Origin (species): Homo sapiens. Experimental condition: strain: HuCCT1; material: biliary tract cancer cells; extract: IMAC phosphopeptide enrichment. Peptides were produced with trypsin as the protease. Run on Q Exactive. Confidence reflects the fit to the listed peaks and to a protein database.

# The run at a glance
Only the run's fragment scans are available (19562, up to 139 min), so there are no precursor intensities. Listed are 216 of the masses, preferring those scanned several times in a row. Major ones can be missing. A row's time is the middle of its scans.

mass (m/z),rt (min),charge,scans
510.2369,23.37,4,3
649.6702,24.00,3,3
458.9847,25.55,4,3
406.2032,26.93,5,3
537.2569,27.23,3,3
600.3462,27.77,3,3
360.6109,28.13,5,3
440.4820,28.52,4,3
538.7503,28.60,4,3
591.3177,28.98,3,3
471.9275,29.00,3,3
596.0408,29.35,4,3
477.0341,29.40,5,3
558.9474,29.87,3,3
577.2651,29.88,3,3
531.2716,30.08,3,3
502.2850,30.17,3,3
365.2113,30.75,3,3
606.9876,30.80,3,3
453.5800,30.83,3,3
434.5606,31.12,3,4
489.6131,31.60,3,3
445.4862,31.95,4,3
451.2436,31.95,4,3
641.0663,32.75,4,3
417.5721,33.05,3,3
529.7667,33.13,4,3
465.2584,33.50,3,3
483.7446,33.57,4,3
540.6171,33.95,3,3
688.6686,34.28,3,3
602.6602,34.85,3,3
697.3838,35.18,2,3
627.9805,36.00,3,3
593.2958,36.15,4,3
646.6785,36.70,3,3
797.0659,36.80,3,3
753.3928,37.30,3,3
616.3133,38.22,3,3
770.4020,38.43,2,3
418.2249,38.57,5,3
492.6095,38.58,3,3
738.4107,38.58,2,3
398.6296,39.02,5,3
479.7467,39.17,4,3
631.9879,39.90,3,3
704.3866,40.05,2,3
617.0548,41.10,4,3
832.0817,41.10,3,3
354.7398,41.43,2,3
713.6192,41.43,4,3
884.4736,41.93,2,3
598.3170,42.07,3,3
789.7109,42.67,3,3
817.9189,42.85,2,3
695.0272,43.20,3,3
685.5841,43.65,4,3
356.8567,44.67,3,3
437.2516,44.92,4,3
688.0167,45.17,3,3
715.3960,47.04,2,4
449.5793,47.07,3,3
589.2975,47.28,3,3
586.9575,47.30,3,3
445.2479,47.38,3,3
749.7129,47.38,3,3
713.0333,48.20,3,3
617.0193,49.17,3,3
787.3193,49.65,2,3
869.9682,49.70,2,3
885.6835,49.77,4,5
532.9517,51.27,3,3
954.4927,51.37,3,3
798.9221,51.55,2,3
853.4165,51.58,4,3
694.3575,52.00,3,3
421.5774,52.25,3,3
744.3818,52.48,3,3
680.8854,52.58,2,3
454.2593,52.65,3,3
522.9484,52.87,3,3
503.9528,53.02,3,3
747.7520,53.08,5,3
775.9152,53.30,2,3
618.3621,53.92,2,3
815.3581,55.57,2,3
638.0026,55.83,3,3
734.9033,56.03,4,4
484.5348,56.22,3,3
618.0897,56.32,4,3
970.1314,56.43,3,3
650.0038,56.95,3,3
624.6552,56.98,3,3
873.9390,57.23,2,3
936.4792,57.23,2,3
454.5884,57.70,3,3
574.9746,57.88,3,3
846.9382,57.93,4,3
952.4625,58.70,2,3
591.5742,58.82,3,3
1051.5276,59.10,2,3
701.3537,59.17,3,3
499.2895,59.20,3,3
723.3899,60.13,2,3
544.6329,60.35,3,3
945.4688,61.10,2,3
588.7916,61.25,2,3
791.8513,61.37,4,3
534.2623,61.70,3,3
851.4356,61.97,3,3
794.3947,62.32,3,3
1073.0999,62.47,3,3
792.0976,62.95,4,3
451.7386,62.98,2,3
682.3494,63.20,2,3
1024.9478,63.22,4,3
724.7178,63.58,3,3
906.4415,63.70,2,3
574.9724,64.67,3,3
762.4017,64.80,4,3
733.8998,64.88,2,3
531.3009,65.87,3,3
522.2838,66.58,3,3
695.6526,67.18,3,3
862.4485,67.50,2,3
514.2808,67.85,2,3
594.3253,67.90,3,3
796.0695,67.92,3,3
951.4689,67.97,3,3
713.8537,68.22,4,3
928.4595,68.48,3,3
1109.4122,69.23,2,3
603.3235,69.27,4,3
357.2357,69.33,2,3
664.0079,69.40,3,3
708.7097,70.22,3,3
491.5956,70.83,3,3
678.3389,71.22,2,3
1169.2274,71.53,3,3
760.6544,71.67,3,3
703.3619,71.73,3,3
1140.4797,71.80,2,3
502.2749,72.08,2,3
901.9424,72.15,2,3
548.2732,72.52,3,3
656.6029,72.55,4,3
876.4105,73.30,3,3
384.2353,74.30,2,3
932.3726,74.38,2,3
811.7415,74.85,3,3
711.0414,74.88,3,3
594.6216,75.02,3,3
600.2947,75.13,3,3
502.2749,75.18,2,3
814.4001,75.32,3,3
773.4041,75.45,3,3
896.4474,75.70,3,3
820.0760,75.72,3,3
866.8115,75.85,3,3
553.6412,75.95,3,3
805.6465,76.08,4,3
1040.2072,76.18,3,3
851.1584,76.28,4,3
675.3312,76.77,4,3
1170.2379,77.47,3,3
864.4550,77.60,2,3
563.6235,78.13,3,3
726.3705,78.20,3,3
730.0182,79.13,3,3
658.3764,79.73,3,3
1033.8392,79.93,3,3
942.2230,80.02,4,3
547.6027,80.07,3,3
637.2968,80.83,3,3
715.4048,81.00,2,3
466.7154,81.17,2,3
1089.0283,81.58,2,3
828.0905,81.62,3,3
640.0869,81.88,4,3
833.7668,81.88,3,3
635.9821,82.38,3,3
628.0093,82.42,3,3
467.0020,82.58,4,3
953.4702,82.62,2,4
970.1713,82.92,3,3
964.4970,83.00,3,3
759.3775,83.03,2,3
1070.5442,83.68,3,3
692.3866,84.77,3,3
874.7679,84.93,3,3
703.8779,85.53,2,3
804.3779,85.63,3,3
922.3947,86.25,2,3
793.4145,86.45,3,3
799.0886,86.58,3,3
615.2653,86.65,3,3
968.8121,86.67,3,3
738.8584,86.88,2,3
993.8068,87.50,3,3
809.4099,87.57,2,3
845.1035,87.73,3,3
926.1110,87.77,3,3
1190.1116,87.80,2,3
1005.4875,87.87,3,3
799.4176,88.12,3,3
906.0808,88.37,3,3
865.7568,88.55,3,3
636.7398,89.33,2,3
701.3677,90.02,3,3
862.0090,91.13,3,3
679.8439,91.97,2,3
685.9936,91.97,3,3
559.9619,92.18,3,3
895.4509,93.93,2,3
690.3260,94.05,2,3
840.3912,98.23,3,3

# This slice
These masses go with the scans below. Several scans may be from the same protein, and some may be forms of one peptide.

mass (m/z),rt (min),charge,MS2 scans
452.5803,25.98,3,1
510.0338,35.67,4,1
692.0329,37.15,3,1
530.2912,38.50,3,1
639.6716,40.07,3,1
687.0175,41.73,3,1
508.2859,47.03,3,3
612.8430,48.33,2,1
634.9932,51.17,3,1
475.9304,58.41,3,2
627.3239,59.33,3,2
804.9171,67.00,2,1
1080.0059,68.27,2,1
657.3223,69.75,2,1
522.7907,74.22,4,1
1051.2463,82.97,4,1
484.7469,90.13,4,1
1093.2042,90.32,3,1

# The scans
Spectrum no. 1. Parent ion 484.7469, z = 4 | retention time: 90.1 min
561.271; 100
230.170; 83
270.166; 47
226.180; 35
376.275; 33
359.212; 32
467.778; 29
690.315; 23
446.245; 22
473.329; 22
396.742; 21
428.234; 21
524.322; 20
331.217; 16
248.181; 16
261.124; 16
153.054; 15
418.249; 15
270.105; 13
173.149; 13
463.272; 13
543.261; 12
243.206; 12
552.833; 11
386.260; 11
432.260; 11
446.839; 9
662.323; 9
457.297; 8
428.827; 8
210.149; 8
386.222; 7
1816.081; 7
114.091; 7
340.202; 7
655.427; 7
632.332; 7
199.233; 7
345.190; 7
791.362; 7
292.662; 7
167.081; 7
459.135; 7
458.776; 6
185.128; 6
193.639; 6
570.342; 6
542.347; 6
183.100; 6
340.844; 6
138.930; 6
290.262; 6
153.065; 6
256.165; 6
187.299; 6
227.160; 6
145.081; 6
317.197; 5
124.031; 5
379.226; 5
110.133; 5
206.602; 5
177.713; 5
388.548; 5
Assignments: -
Top candidate: no confident match

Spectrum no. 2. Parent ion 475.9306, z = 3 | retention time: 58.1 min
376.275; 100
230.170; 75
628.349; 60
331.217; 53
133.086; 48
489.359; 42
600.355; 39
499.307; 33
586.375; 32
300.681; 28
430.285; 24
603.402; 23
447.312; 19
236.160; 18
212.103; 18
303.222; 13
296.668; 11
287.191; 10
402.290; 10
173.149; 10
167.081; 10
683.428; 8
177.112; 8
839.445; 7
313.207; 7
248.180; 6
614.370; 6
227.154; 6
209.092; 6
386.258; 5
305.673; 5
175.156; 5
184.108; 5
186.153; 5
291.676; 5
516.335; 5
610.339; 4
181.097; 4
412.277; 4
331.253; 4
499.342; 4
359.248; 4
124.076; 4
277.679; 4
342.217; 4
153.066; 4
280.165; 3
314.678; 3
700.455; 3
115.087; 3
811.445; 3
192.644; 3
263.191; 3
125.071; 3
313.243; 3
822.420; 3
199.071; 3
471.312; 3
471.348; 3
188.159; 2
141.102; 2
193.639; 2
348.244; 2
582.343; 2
Assignments: 184.108 internal PN-CO | 212.103 internal PN | 230.170 intact tag | 303.222 a1 | 331.217 b1 | 342.217 y4-NH3^2 | 359.248 y1-NH3 | 376.275 y1 | 402.290 a2 | 412.277 b2-H2O | 430.285 b2 | 471.348 y2-H2O | 489.359 y2 | 499.307 b3-H3PO4 | 586.375 y3-NH3 | 603.402 y3 | 628.349 b4-H3PO4 | 683.428 y4-NH3 | 700.455 y4 | 839.445 b6-H3PO4
Top candidate: [TMT6plex]-TVS[Phospho]EPNLK[TMT6plex] (prob. 99%)
From: Histone deacetylase 7 (HDAC7, Q8WUI4)

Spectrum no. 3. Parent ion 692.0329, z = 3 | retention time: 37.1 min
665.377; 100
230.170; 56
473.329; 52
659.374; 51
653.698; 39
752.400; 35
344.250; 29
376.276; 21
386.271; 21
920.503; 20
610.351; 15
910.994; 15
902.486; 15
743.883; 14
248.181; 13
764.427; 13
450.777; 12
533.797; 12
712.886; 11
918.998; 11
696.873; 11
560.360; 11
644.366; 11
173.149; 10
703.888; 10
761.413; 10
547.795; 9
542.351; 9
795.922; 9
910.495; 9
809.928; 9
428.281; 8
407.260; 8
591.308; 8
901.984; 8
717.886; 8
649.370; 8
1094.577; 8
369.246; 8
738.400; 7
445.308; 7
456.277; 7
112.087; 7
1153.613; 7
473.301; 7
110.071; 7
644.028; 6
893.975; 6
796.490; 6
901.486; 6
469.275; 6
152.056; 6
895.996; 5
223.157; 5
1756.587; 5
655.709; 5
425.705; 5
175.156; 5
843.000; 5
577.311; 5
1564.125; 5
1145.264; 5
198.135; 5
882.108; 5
Assignments: 112.087 Imm-R-NH3 | 230.170 intact tag | 376.276 y1 | 386.271 b1 | 407.260 y5^2 | 445.308 a2 | 450.777 y6^2 | 456.277 b2-NH3 | 473.301 b2 | 473.329 y2 | 542.351 y3-H2O | 560.360 y3 | 610.351 b4-NH3 | 659.374 precursor-H3PO4^3 | 703.888 y12-H3PO4^2 | 752.400 b13-H3PO4^2 | 764.427 b6-NH3 | 795.922 y14-H3PO4^2 | 796.490 y5-NH3
Top candidate: [TMT6plex]-RSPGPGPS[Phospho]Q[Deamidated]SPRSPK[TMT6plex] (prob. 55%) / [TMT6plex]-RSPGPGPS[Phospho]QSPRSPK[TMT6plex] selected as M+1 (prob. 30%) / [TMT6plex]-RSPGPGPSQS[Phospho]PRSPK[TMT6plex] selected as M+1 (prob. 5%)
From: Calmodulin-regulated spectrin-associated protein 3 (CAMSAP3, Q9P1Y5)

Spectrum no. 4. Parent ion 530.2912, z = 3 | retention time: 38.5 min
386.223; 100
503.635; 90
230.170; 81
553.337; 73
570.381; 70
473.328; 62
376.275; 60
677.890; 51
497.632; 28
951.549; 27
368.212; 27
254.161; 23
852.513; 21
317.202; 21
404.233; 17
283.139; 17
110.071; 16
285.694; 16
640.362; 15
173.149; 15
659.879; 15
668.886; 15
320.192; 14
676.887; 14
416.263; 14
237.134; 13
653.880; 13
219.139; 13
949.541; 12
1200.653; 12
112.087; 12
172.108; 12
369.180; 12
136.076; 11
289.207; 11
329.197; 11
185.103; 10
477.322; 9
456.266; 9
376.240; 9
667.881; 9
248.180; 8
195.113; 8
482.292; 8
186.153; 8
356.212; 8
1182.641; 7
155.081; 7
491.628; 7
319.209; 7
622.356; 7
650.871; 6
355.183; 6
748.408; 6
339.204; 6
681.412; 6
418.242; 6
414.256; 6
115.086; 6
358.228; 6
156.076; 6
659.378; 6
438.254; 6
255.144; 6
Assignments: 112.087 Imm-R-NH3 | 155.081 internal PG | 195.113 internal PP | 230.170 intact tag | 254.161 internal PR | 283.139 internal PGQ | 285.694 y3^2 | 289.207 a1 | 317.202 b1 | 320.192 b4-H3PO4^2 | 369.180 b4^2 | 376.275 y1 | 386.223 b2-H3PO4 | 418.242 y6-NH3^2 | 473.328 y2 | 497.632 precursor-H3PO4^3 | 553.337 y8^2 | 570.381 y3 | 681.412 y4-NH3 | 852.513 y6
Top candidate: [TMT6plex]-SS[Phospho]PRPGQPPK[TMT6plex] (prob. 99%)
From: Claudin-2 (CLDN2, P57739)

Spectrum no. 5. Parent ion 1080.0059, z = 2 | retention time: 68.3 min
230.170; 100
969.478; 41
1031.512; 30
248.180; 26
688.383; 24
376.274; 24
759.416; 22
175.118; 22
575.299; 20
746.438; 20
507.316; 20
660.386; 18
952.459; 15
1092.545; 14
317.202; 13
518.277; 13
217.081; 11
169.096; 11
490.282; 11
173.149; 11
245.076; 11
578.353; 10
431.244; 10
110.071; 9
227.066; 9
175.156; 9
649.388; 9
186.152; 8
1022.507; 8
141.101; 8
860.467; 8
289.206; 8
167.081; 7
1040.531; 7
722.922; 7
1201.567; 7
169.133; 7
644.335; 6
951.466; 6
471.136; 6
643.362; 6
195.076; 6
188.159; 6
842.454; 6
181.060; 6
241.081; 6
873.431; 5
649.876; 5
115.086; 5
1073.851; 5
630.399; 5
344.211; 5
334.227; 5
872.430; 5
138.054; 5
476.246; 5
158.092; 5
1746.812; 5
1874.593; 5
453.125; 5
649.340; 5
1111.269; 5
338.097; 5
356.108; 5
Assignments: 158.092 y1-NH3 | 175.118 y1 | 230.170 intact tag | 289.206 a1 | 317.202 b1 | 431.244 b2 | 490.282 a3 | 518.277 b3 | 575.299 b4 | 644.335 y6 | 660.386 a5 | 688.383 b5 | 759.416 b6 | 842.454 b7-H2O | 860.467 b7 | 872.430 y8 | 873.431 y8 isotope | 951.466 y9-H2O | 952.459 y9-NH3 | 969.478 y9 | 1092.545 b9-H3PO4 | 1201.567 y11-H3PO4
Top candidate: [TMT6plex]-SNSGLATYS[Phospho]PPMGPVSER (prob. 99%)
From: Neurofibromin (NF1, P21359)

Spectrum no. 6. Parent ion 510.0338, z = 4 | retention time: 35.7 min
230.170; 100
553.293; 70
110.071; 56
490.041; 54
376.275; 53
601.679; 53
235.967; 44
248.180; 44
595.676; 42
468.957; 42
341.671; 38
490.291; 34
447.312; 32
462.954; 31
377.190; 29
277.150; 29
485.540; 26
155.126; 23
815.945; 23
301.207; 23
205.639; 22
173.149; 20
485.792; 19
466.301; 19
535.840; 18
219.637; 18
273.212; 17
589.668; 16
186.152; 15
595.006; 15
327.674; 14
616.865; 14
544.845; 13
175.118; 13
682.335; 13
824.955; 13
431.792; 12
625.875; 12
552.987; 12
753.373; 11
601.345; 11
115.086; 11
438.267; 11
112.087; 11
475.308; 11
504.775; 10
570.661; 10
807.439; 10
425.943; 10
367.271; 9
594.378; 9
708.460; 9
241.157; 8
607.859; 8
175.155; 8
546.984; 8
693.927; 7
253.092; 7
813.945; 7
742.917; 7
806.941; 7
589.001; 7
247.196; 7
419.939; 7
Assignments: 110.071 Imm-H | 112.087 Imm-R-NH3 | 219.637 b2^2 | 230.170 intact tag | 273.212 a1 | 277.150 b3^2 | 301.207 b1 | 341.671 b4^2 | 367.271 y2^2 | 376.275 y1 | 377.190 b5^2 | 431.792 y3^2 | 438.267 b2 | 466.301 y4-H3PO4^2 | 485.540 precursor-H3PO4^4 | 485.792 precursor-H3PO4^4 isotope | 504.775 b7^2 | 553.293 b3 | 682.335 b4 | 693.927 y8-H3PO4^2 | 742.917 y8^2 | 753.373 b5
Top candidate: [TMT6plex]-AHDEAVRS[Phospho]EK[TMT6plex]K[TMT6plex] (prob. 99%)
From: Pescadillo homolog (PES1, O00541)

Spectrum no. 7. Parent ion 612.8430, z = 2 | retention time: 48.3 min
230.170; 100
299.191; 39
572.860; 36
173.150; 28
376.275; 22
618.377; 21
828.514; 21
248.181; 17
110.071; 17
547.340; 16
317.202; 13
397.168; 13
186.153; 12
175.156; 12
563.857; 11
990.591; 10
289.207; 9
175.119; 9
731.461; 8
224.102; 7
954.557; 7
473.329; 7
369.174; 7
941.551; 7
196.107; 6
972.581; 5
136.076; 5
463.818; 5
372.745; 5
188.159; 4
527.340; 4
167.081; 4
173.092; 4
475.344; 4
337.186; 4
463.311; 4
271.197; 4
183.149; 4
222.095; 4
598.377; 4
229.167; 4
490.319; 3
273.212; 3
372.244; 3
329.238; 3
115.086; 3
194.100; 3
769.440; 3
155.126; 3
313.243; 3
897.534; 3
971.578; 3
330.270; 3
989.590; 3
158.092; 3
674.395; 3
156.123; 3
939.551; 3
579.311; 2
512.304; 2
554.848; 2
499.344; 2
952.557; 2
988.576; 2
Assignments: 230.170 intact tag | 369.174 a1 | 376.275 y1 | 397.168 b1 | 490.319 y2 | 547.340 y3 | 563.857 precursor-H3PO4^2 | 579.311 a3 | 618.377 y4 | 731.461 y5 | 828.514 y6
Top candidate: [TMT6plex]-S[Phospho]PLAGNK[TMT6plex] (prob. 99%)
From: Lysine-specific demethylase PHF2 (PHF2, O75151)

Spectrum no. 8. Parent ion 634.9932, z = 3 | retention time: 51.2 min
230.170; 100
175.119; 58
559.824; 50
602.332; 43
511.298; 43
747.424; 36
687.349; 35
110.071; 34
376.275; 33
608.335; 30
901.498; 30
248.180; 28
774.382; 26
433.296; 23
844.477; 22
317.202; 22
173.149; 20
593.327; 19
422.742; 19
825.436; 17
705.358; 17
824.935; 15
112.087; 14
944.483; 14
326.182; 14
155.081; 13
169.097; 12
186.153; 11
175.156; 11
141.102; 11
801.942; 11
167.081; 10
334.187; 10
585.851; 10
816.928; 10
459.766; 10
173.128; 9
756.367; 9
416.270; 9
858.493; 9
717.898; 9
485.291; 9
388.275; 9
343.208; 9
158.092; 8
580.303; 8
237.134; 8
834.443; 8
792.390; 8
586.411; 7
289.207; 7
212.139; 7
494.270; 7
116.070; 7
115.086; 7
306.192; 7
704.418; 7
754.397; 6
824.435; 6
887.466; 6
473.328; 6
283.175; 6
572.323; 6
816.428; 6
Assignments: 112.087 Imm-R-NH3 | 141.102 internal PA-CO | 155.081 internal GP | 158.092 y1-NH3 | 169.097 internal PA | 175.119 y1 | 230.170 intact tag | 289.207 a1 | 317.202 b1 | 326.182 y3-NH3 | 343.208 y3 | 388.275 a2 | 416.270 b2 | 422.742 y8-NH3^2 | 459.766 y9^2 | 485.291 b3-H2O | 494.270 y5-NH3 | 511.298 y5 | 572.323 b4-H2O | 602.332 precursor-H3PO4^3 | 608.335 y12-H3PO4^2 | 687.349 b5-H2O | 705.358 b5 | 747.424 y7-NH3 | 774.382 b6-H3PO4 | 844.477 y8-NH3 | 887.466 b7-H3PO4 | 901.498 y9-NH3 | 944.483 b8-H3PO4
Top candidate: [TMT6plex]-SVSSDS[Phospho]LGPPRPAPAR (prob. 40%) / [TMT6plex]-SVS[Phospho]SDSLGPPRPAPAR (prob. 35%) / [TMT6plex]-SVSS[Phospho]DSLGPPRPAPAR (prob. 20%)
These differ only in where the modification sits.
From: Calmodulin-regulated spectrin-associated protein 3 (CAMSAP3, Q9P1Y5)

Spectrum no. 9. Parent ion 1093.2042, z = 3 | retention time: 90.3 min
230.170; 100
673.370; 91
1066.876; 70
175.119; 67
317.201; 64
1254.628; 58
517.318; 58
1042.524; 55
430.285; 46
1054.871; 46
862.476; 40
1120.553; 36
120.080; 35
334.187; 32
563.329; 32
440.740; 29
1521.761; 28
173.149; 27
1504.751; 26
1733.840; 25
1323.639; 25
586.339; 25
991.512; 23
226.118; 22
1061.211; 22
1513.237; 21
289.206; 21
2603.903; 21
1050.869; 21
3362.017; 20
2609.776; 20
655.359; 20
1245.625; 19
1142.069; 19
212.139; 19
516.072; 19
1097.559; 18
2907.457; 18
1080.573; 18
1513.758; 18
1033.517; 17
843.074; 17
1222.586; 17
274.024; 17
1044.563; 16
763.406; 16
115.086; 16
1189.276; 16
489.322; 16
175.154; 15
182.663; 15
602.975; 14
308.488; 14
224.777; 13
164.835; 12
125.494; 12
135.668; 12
Assignments: 120.080 Imm-F | 175.119 y1 | 230.170 intact tag | 289.206 a1 | 317.201 b1 | 430.285 b2 | 489.322 a3 | 517.318 b3 | 563.329 y4 | 586.339 b4-H2O | 673.370 b5-H3PO4 | 763.406 y6 | 862.476 y7 | 991.512 y8 | 1033.517 y18-NH3^2 | 1120.553 y9
Top candidate: [TMT6plex]-SLSSS[Phospho]PQAQPPRPAELSDEEVAELFQR (prob. 65%) / [TMT6plex]-SLSS[Phospho]SPQAQPPRPAELSDEEVAELFQR (prob. 20%)
These differ only in where the modification sits.
From: GRIP1-associated protein 1 (GRIPAP1, Q4V328)

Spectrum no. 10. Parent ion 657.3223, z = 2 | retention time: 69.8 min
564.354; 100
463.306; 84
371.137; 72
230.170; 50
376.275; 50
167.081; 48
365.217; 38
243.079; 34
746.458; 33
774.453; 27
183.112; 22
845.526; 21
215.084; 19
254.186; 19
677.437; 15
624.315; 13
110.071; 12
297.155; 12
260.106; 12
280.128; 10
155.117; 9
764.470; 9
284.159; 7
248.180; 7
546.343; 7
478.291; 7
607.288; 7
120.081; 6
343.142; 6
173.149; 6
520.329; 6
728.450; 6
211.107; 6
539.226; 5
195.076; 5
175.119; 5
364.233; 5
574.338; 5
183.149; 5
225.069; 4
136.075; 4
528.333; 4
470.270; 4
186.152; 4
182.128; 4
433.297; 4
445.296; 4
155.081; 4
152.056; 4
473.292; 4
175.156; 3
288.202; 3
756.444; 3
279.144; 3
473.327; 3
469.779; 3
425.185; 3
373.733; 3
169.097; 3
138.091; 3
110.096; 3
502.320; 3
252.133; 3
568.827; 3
Assignments: 230.170 intact tag | 365.217 y5-NH3^2 | 371.137 b3-H3PO4 | 373.733 y5^2 | 376.275 y1 | 433.297 y2 | 728.450 y5-H2O | 746.458 y5 | 845.526 y6
Top candidate: [Acetyl]-T[Phospho]MNVLEAGK[TMT6plex] (prob. 95%)
From: Deleted in esophageal cancer 1 (DELEC1, Q9P2X7)

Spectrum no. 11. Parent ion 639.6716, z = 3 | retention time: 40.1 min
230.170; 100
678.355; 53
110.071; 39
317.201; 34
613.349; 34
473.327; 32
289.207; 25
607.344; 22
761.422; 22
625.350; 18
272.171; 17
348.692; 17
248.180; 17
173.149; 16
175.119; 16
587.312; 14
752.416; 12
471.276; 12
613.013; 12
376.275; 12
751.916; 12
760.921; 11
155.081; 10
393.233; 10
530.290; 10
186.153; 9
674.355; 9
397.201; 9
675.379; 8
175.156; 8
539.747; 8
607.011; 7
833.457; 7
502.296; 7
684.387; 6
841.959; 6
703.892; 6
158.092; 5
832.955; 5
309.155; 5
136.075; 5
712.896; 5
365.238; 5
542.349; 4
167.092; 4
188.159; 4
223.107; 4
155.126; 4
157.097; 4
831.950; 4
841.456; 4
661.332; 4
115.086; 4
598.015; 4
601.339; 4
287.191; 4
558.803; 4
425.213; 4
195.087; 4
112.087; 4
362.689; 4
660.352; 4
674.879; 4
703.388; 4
Assignments: 112.087 Imm-R-NH3 | 230.170 intact tag | 289.207 a1 | 309.155 internal PGPG | 317.201 b1 | 376.275 y1 | 471.276 b3 | 473.327 y2 | 542.349 y3-H3PO4 | 607.011 precursor-H3PO4^3 | 607.344 b5-H2O | 625.350 b5 | 674.879 y11-H3PO4^2 | 703.388 y12-H3PO4^2 | 703.892 y12-H3PO4^2 isotope | 751.916 y13-H3PO4^2 | 752.416 y13-H3PO4^2 isotope
Top candidate: [TMT6plex]-SPGPGPSQSPRS[Phospho]PK[TMT6plex] (prob. 75%) / [TMT6plex]-SPGPGPSQS[Phospho]PRSPK[TMT6plex] (prob. 15%) / [TMT6plex]-SPGPGPS[Phospho]QSPRSPK[TMT6plex] (prob. 5%)
These differ only in where the modification sits.
From: Calmodulin-regulated spectrin-associated protein 3 (CAMSAP3, Q9P1Y5)

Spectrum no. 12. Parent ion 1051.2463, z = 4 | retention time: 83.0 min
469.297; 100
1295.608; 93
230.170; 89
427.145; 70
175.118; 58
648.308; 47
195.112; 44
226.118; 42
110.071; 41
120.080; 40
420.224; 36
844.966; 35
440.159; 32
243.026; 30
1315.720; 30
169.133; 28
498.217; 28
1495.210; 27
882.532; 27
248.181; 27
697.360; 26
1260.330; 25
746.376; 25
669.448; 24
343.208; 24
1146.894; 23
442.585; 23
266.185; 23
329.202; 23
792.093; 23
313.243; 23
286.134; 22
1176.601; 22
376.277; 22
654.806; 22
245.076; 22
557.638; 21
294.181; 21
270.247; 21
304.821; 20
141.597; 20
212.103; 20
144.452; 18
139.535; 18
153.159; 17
Assignments: -
Top candidate: no peptide assigned

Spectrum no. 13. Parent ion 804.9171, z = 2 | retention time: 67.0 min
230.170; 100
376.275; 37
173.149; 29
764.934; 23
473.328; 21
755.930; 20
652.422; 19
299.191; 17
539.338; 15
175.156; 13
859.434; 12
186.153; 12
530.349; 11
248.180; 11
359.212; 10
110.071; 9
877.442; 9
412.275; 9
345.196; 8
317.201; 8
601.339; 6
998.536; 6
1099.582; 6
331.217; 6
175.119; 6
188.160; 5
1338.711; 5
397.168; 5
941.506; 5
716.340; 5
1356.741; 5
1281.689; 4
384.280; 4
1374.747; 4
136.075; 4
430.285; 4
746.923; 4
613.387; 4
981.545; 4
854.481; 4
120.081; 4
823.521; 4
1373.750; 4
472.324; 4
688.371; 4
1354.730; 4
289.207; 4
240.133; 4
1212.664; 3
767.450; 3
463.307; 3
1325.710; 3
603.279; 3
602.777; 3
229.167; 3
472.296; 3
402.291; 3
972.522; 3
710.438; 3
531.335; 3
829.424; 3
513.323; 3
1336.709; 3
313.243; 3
Assignments: 136.075 Imm-Y | 230.170 intact tag | 376.275 y1 | 397.168 b1 | 412.275 b2-H3PO4 | 513.323 b3-H3PO4 | 539.338 y2 | 652.422 y3 | 755.930 precursor-H3PO4^2 | 767.450 y4 | 854.481 y5 | 859.434 b7-H3PO4 | 941.506 y6 | 972.522 b8-H3PO4 | 998.536 y7 | 1099.582 y8 | 1212.664 y9
Top candidate: [TMT6plex]-S[Phospho]LTGSSDLYK[TMT6plex] (prob. 99%)
From: Pumilio homolog 1 (PUM1, Q14671)

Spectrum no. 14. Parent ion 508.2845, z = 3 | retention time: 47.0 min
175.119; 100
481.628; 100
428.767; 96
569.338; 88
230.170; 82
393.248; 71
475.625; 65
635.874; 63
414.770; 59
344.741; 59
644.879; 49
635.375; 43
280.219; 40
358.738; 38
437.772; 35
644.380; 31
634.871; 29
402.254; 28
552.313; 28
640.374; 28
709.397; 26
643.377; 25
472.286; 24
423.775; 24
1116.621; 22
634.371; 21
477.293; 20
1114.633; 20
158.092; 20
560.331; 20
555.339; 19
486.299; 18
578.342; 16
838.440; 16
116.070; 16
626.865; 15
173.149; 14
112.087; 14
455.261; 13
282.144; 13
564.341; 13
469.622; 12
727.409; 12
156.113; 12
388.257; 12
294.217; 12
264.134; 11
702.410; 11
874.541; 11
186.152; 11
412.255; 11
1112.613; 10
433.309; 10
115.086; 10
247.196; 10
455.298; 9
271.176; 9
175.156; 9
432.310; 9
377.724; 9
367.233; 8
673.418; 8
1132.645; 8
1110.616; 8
Assignments: 112.087 Imm-R-NH3 | 158.092 y1-NH3 | 175.119 y1 | 230.170 intact tag | 264.134 internal PPS-H2O | 271.176 y2-NH3 | 282.144 internal PPS | 294.217 b1^2 | 358.738 b2^2 | 393.248 b3-H3PO4^2 | 428.767 b4-H3PO4^2 | 455.261 y4-NH3 | 472.286 y4 | 475.625 precursor-H3PO4^3 | 477.293 b5-H3PO4^2 | 552.313 y5-NH3 | 569.338 y5 | 640.374 y6 | 709.397 y7-H3PO4 | 838.440 y8-H3PO4
Top candidate: [TMT6plex]-K[TMT6plex]ES[Phospho]APPSLR (prob. 99%)
From: Histone deacetylase 7 (HDAC7, Q8WUI4)

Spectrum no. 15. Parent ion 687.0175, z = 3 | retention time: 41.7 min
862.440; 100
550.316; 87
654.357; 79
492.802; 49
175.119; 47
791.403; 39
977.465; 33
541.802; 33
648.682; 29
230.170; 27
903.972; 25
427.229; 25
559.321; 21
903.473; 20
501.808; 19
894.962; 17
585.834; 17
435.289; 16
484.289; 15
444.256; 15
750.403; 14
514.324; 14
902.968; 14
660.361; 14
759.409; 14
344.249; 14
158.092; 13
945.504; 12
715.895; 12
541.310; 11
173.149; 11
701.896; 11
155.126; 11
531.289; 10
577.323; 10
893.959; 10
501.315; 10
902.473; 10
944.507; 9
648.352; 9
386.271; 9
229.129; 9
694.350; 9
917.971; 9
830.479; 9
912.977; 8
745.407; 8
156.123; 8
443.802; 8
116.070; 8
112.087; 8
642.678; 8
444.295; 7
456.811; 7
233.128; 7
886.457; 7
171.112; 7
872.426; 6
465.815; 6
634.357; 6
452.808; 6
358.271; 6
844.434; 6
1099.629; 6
Assignments: 112.087 Imm-R-NH3 | 158.092 y1-NH3 | 175.119 y1 | 229.129 y2-NH3 | 230.170 intact tag | 386.271 b1 | 427.229 y4-NH3 | 435.289 b4-H3PO4^2 | 444.256 y4 | 492.802 b5-H3PO4^2 | 531.289 y5 | 550.316 b6-H3PO4^2 | 585.834 b7-H3PO4^2 | 634.357 b8-H3PO4^2 | 654.357 precursor-H3PO4^3 | 694.350 y6 | 715.895 b9-H3PO4^2 | 759.409 b10-H3PO4^2 | 791.403 y7 | 844.434 y8-H2O | 862.440 y8 | 977.465 y9 | 1099.629 b6-H3PO4
Top candidate: [TMT6plex]-RK[TMT6plex]GS[Phospho]DDAPYSPTAR (prob. 99%)
From: Lysine-specific demethylase PHF2 (PHF2, O75151)

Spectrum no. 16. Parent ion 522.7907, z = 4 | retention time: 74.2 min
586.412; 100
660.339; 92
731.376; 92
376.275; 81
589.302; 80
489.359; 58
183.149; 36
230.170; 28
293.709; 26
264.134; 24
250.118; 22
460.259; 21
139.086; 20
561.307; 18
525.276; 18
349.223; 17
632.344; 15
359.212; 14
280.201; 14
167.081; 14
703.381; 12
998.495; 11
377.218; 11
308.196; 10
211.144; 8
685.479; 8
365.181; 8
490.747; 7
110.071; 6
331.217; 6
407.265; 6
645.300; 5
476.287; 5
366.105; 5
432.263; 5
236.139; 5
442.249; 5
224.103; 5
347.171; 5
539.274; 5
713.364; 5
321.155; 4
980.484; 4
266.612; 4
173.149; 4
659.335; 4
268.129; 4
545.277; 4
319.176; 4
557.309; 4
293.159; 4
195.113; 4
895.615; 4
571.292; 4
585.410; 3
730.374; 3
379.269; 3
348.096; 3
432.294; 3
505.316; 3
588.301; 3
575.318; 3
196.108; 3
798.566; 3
Assignments: 183.149 internal PI-CO | 195.113 internal PP | 211.144 internal PI | 230.170 intact tag | 293.709 y3^2 | 308.196 internal PPI | 331.217 a1 | 348.096 internal PTS[Phospho]-H2O | 359.212 b1 | 366.105 internal PTS[Phospho] | 376.275 y1 | 407.265 internal PPIV | 432.263 a2 | 442.249 b2-H2O | 460.259 b2 | 489.359 y2 | 561.307 a3 | 571.292 b3-H2O | 586.412 y3 | 589.302 b3 | 632.344 a4 | 660.339 b4 | 685.479 y4 | 703.381 a5 | 713.364 b5-H2O | 731.376 b5 | 798.566 y5 | 895.615 y6 | 998.495 b8-H3PO4
Top candidate: [TMT6plex]-ETEAAPTS[Phospho]PPIVPLK[TMT6plex] (prob. 75%) / [TMT6plex]-ETEAAPT[Phospho]SPPIVPLK[TMT6plex] (prob. 25%)
These differ only in where the modification sits.
From: KAT8 regulatory NSL complex subunit 1 (KANSL1, Q7Z3B3)

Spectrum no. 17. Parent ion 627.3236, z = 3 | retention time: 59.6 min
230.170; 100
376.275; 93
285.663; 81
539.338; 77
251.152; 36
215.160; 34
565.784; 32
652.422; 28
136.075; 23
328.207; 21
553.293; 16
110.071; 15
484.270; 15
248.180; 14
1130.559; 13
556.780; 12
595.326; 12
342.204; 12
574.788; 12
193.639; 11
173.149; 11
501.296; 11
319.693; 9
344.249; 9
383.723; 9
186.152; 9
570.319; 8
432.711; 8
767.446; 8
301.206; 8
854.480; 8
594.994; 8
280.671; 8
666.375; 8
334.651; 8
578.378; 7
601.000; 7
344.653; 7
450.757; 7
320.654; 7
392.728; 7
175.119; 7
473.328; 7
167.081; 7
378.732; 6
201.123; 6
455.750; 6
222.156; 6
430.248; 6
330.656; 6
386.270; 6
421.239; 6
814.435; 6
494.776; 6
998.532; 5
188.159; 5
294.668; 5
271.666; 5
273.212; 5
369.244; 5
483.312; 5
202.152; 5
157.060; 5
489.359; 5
Compared with scan 13, this peptide measures about 271.13 Da heavier. The peaks in common include scan 13's y1, y2, y3, y4, y5 and y7.
Assignments: 136.075 Imm-Y | 193.639 b1^2 | 230.170 intact tag | 251.152 b2^2 | 285.663 b3-H3PO4^2 | 334.651 b3^2 | 342.204 b4-H3PO4^2 | 376.275 y1 | 386.270 b1 | 392.728 b5-H3PO4^2 | 421.239 b6-H3PO4^2 | 432.711 b5-H2O^2 | 484.270 b2-NH3 | 501.296 b2 | 539.338 y2 | 565.784 b9-H3PO4^2 | 570.319 b3-H3PO4 | 652.422 y3 | 767.446 y4 | 854.480 y5 | 998.532 y7 | 1130.559 b9-H3PO4
Top candidate: [TMT6plex]-RDS[Phospho]LTGSSDLYK[TMT6plex] (prob. 99%)
From: Pumilio homolog 1 (PUM1, Q14671)

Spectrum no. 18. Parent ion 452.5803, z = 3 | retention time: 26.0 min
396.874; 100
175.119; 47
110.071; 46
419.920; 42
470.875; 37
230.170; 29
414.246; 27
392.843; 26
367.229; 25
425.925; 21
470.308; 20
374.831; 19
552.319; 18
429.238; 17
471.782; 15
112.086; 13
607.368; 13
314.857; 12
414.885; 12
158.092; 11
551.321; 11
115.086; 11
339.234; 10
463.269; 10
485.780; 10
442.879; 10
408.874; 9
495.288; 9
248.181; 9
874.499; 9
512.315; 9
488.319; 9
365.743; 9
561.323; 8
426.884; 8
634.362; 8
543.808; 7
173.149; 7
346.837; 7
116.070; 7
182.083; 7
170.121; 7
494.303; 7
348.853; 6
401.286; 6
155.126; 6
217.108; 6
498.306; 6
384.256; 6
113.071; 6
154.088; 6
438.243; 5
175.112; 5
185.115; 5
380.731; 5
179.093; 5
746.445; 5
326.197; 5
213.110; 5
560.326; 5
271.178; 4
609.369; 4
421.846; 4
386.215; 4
Assignments: 110.071 Imm-H | 112.086 Imm-R-NH3 | 158.092 y1-NH3 | 175.119 y1 | 230.170 intact tag | 271.178 y2-NH3 | 326.197 b3^2 | 339.234 a1 | 367.229 b1 | 384.256 y3-NH3 | 386.215 b4-NH3^2 | 401.286 y3 | 419.920 precursor-H3PO4^3 | 429.238 b5-H3PO4^2 | 470.308 y4-H3PO4 | 485.780 b6-H3PO4^2 | 495.288 b2 | 607.368 y5-H3PO4 | 634.362 b3-NH3
Top candidate: [TMT6plex]-HQRHS[Phospho]LLR (prob. 99%)
From: Nesprin-4 (SYNE4, Q8N205)

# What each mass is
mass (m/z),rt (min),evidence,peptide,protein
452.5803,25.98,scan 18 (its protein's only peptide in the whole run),[TMT6plex]-HQRHS[Phospho]LLR,SYNE4 (rests on one peptide)
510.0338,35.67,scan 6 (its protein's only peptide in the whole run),[TMT6plex]-AHDEAVRS[Phospho]EK[TMT6plex]K[TMT6plex],PES1 (rests on one peptide)
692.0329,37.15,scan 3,[TMT6plex]-RSPGPGPS[Phospho]Q[Deamidated]SPRSPK[TMT6plex] (modification uncertain),CAMSAP3
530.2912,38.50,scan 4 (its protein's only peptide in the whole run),[TMT6plex]-SS[Phospho]PRPGQPPK[TMT6plex],CLDN2 (rests on one peptide)
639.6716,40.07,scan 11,[TMT6plex]-SPGPGPSQSPRS[Phospho]PK[TMT6plex] (site uncertain),CAMSAP3
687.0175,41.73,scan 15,[TMT6plex]-RK[TMT6plex]GS[Phospho]DDAPYSPTAR,PHF2
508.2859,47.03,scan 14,[TMT6plex]-K[TMT6plex]ES[Phospho]APPSLR,HDAC7
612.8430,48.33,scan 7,[TMT6plex]-S[Phospho]PLAGNK[TMT6plex],PHF2
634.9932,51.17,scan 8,[TMT6plex]-SVSSDS[Phospho]LGPPRPAPAR (site uncertain),CAMSAP3
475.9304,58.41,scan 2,[TMT6plex]-TVS[Phospho]EPNLK[TMT6plex],HDAC7
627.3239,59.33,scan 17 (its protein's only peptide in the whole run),[TMT6plex]-RDS[Phospho]LTGSSDLYK[TMT6plex],PUM1 (rests on one peptide)
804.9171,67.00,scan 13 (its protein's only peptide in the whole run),[TMT6plex]-S[Phospho]LTGSSDLYK[TMT6plex],PUM1 (rests on one peptide)
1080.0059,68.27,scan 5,[TMT6plex]-SNSGLATYS[Phospho]PPMGPVSER,NF1
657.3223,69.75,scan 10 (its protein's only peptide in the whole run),[Acetyl]-T[Phospho]MNVLEAGK[TMT6plex],DELEC1 (rests on one peptide)
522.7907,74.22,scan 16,[TMT6plex]-ETEAAPTS[Phospho]PPIVPLK[TMT6plex] (site uncertain),KANSL1
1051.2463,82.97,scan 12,unassigned,-
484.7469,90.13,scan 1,unassigned,-
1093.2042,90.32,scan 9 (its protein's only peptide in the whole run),[TMT6plex]-SLSSS[Phospho]PQAQPPRPAELSDEEVAELFQR (site uncertain),GRIPAP1 (rests on one peptide)

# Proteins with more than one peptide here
- Scans 2 and 14: 2 peptides of Histone deacetylase 7 (HDAC7, Q8WUI4). These scans cover residues 153-160 and 179-187 of its 952 residues.
- Scans 3, 8 and 11: 3 peptides of Calmodulin-regulated spectrin-associated protein 3 (CAMSAP3, Q9P1Y5). These scans cover residues 429-444 and 768-782 of its 1249 residues.
- Scans 7 and 15: 2 peptides of Lysine-specific demethylase PHF2 (PHF2, O75151). These scans cover residues 625-631 and 896-909 of its 1096 residues.
- Scans 13 and 17: 2 peptides of Pumilio homolog 1 (PUM1, Q14671). These scans cover residues 707-718 of its 1186 residues.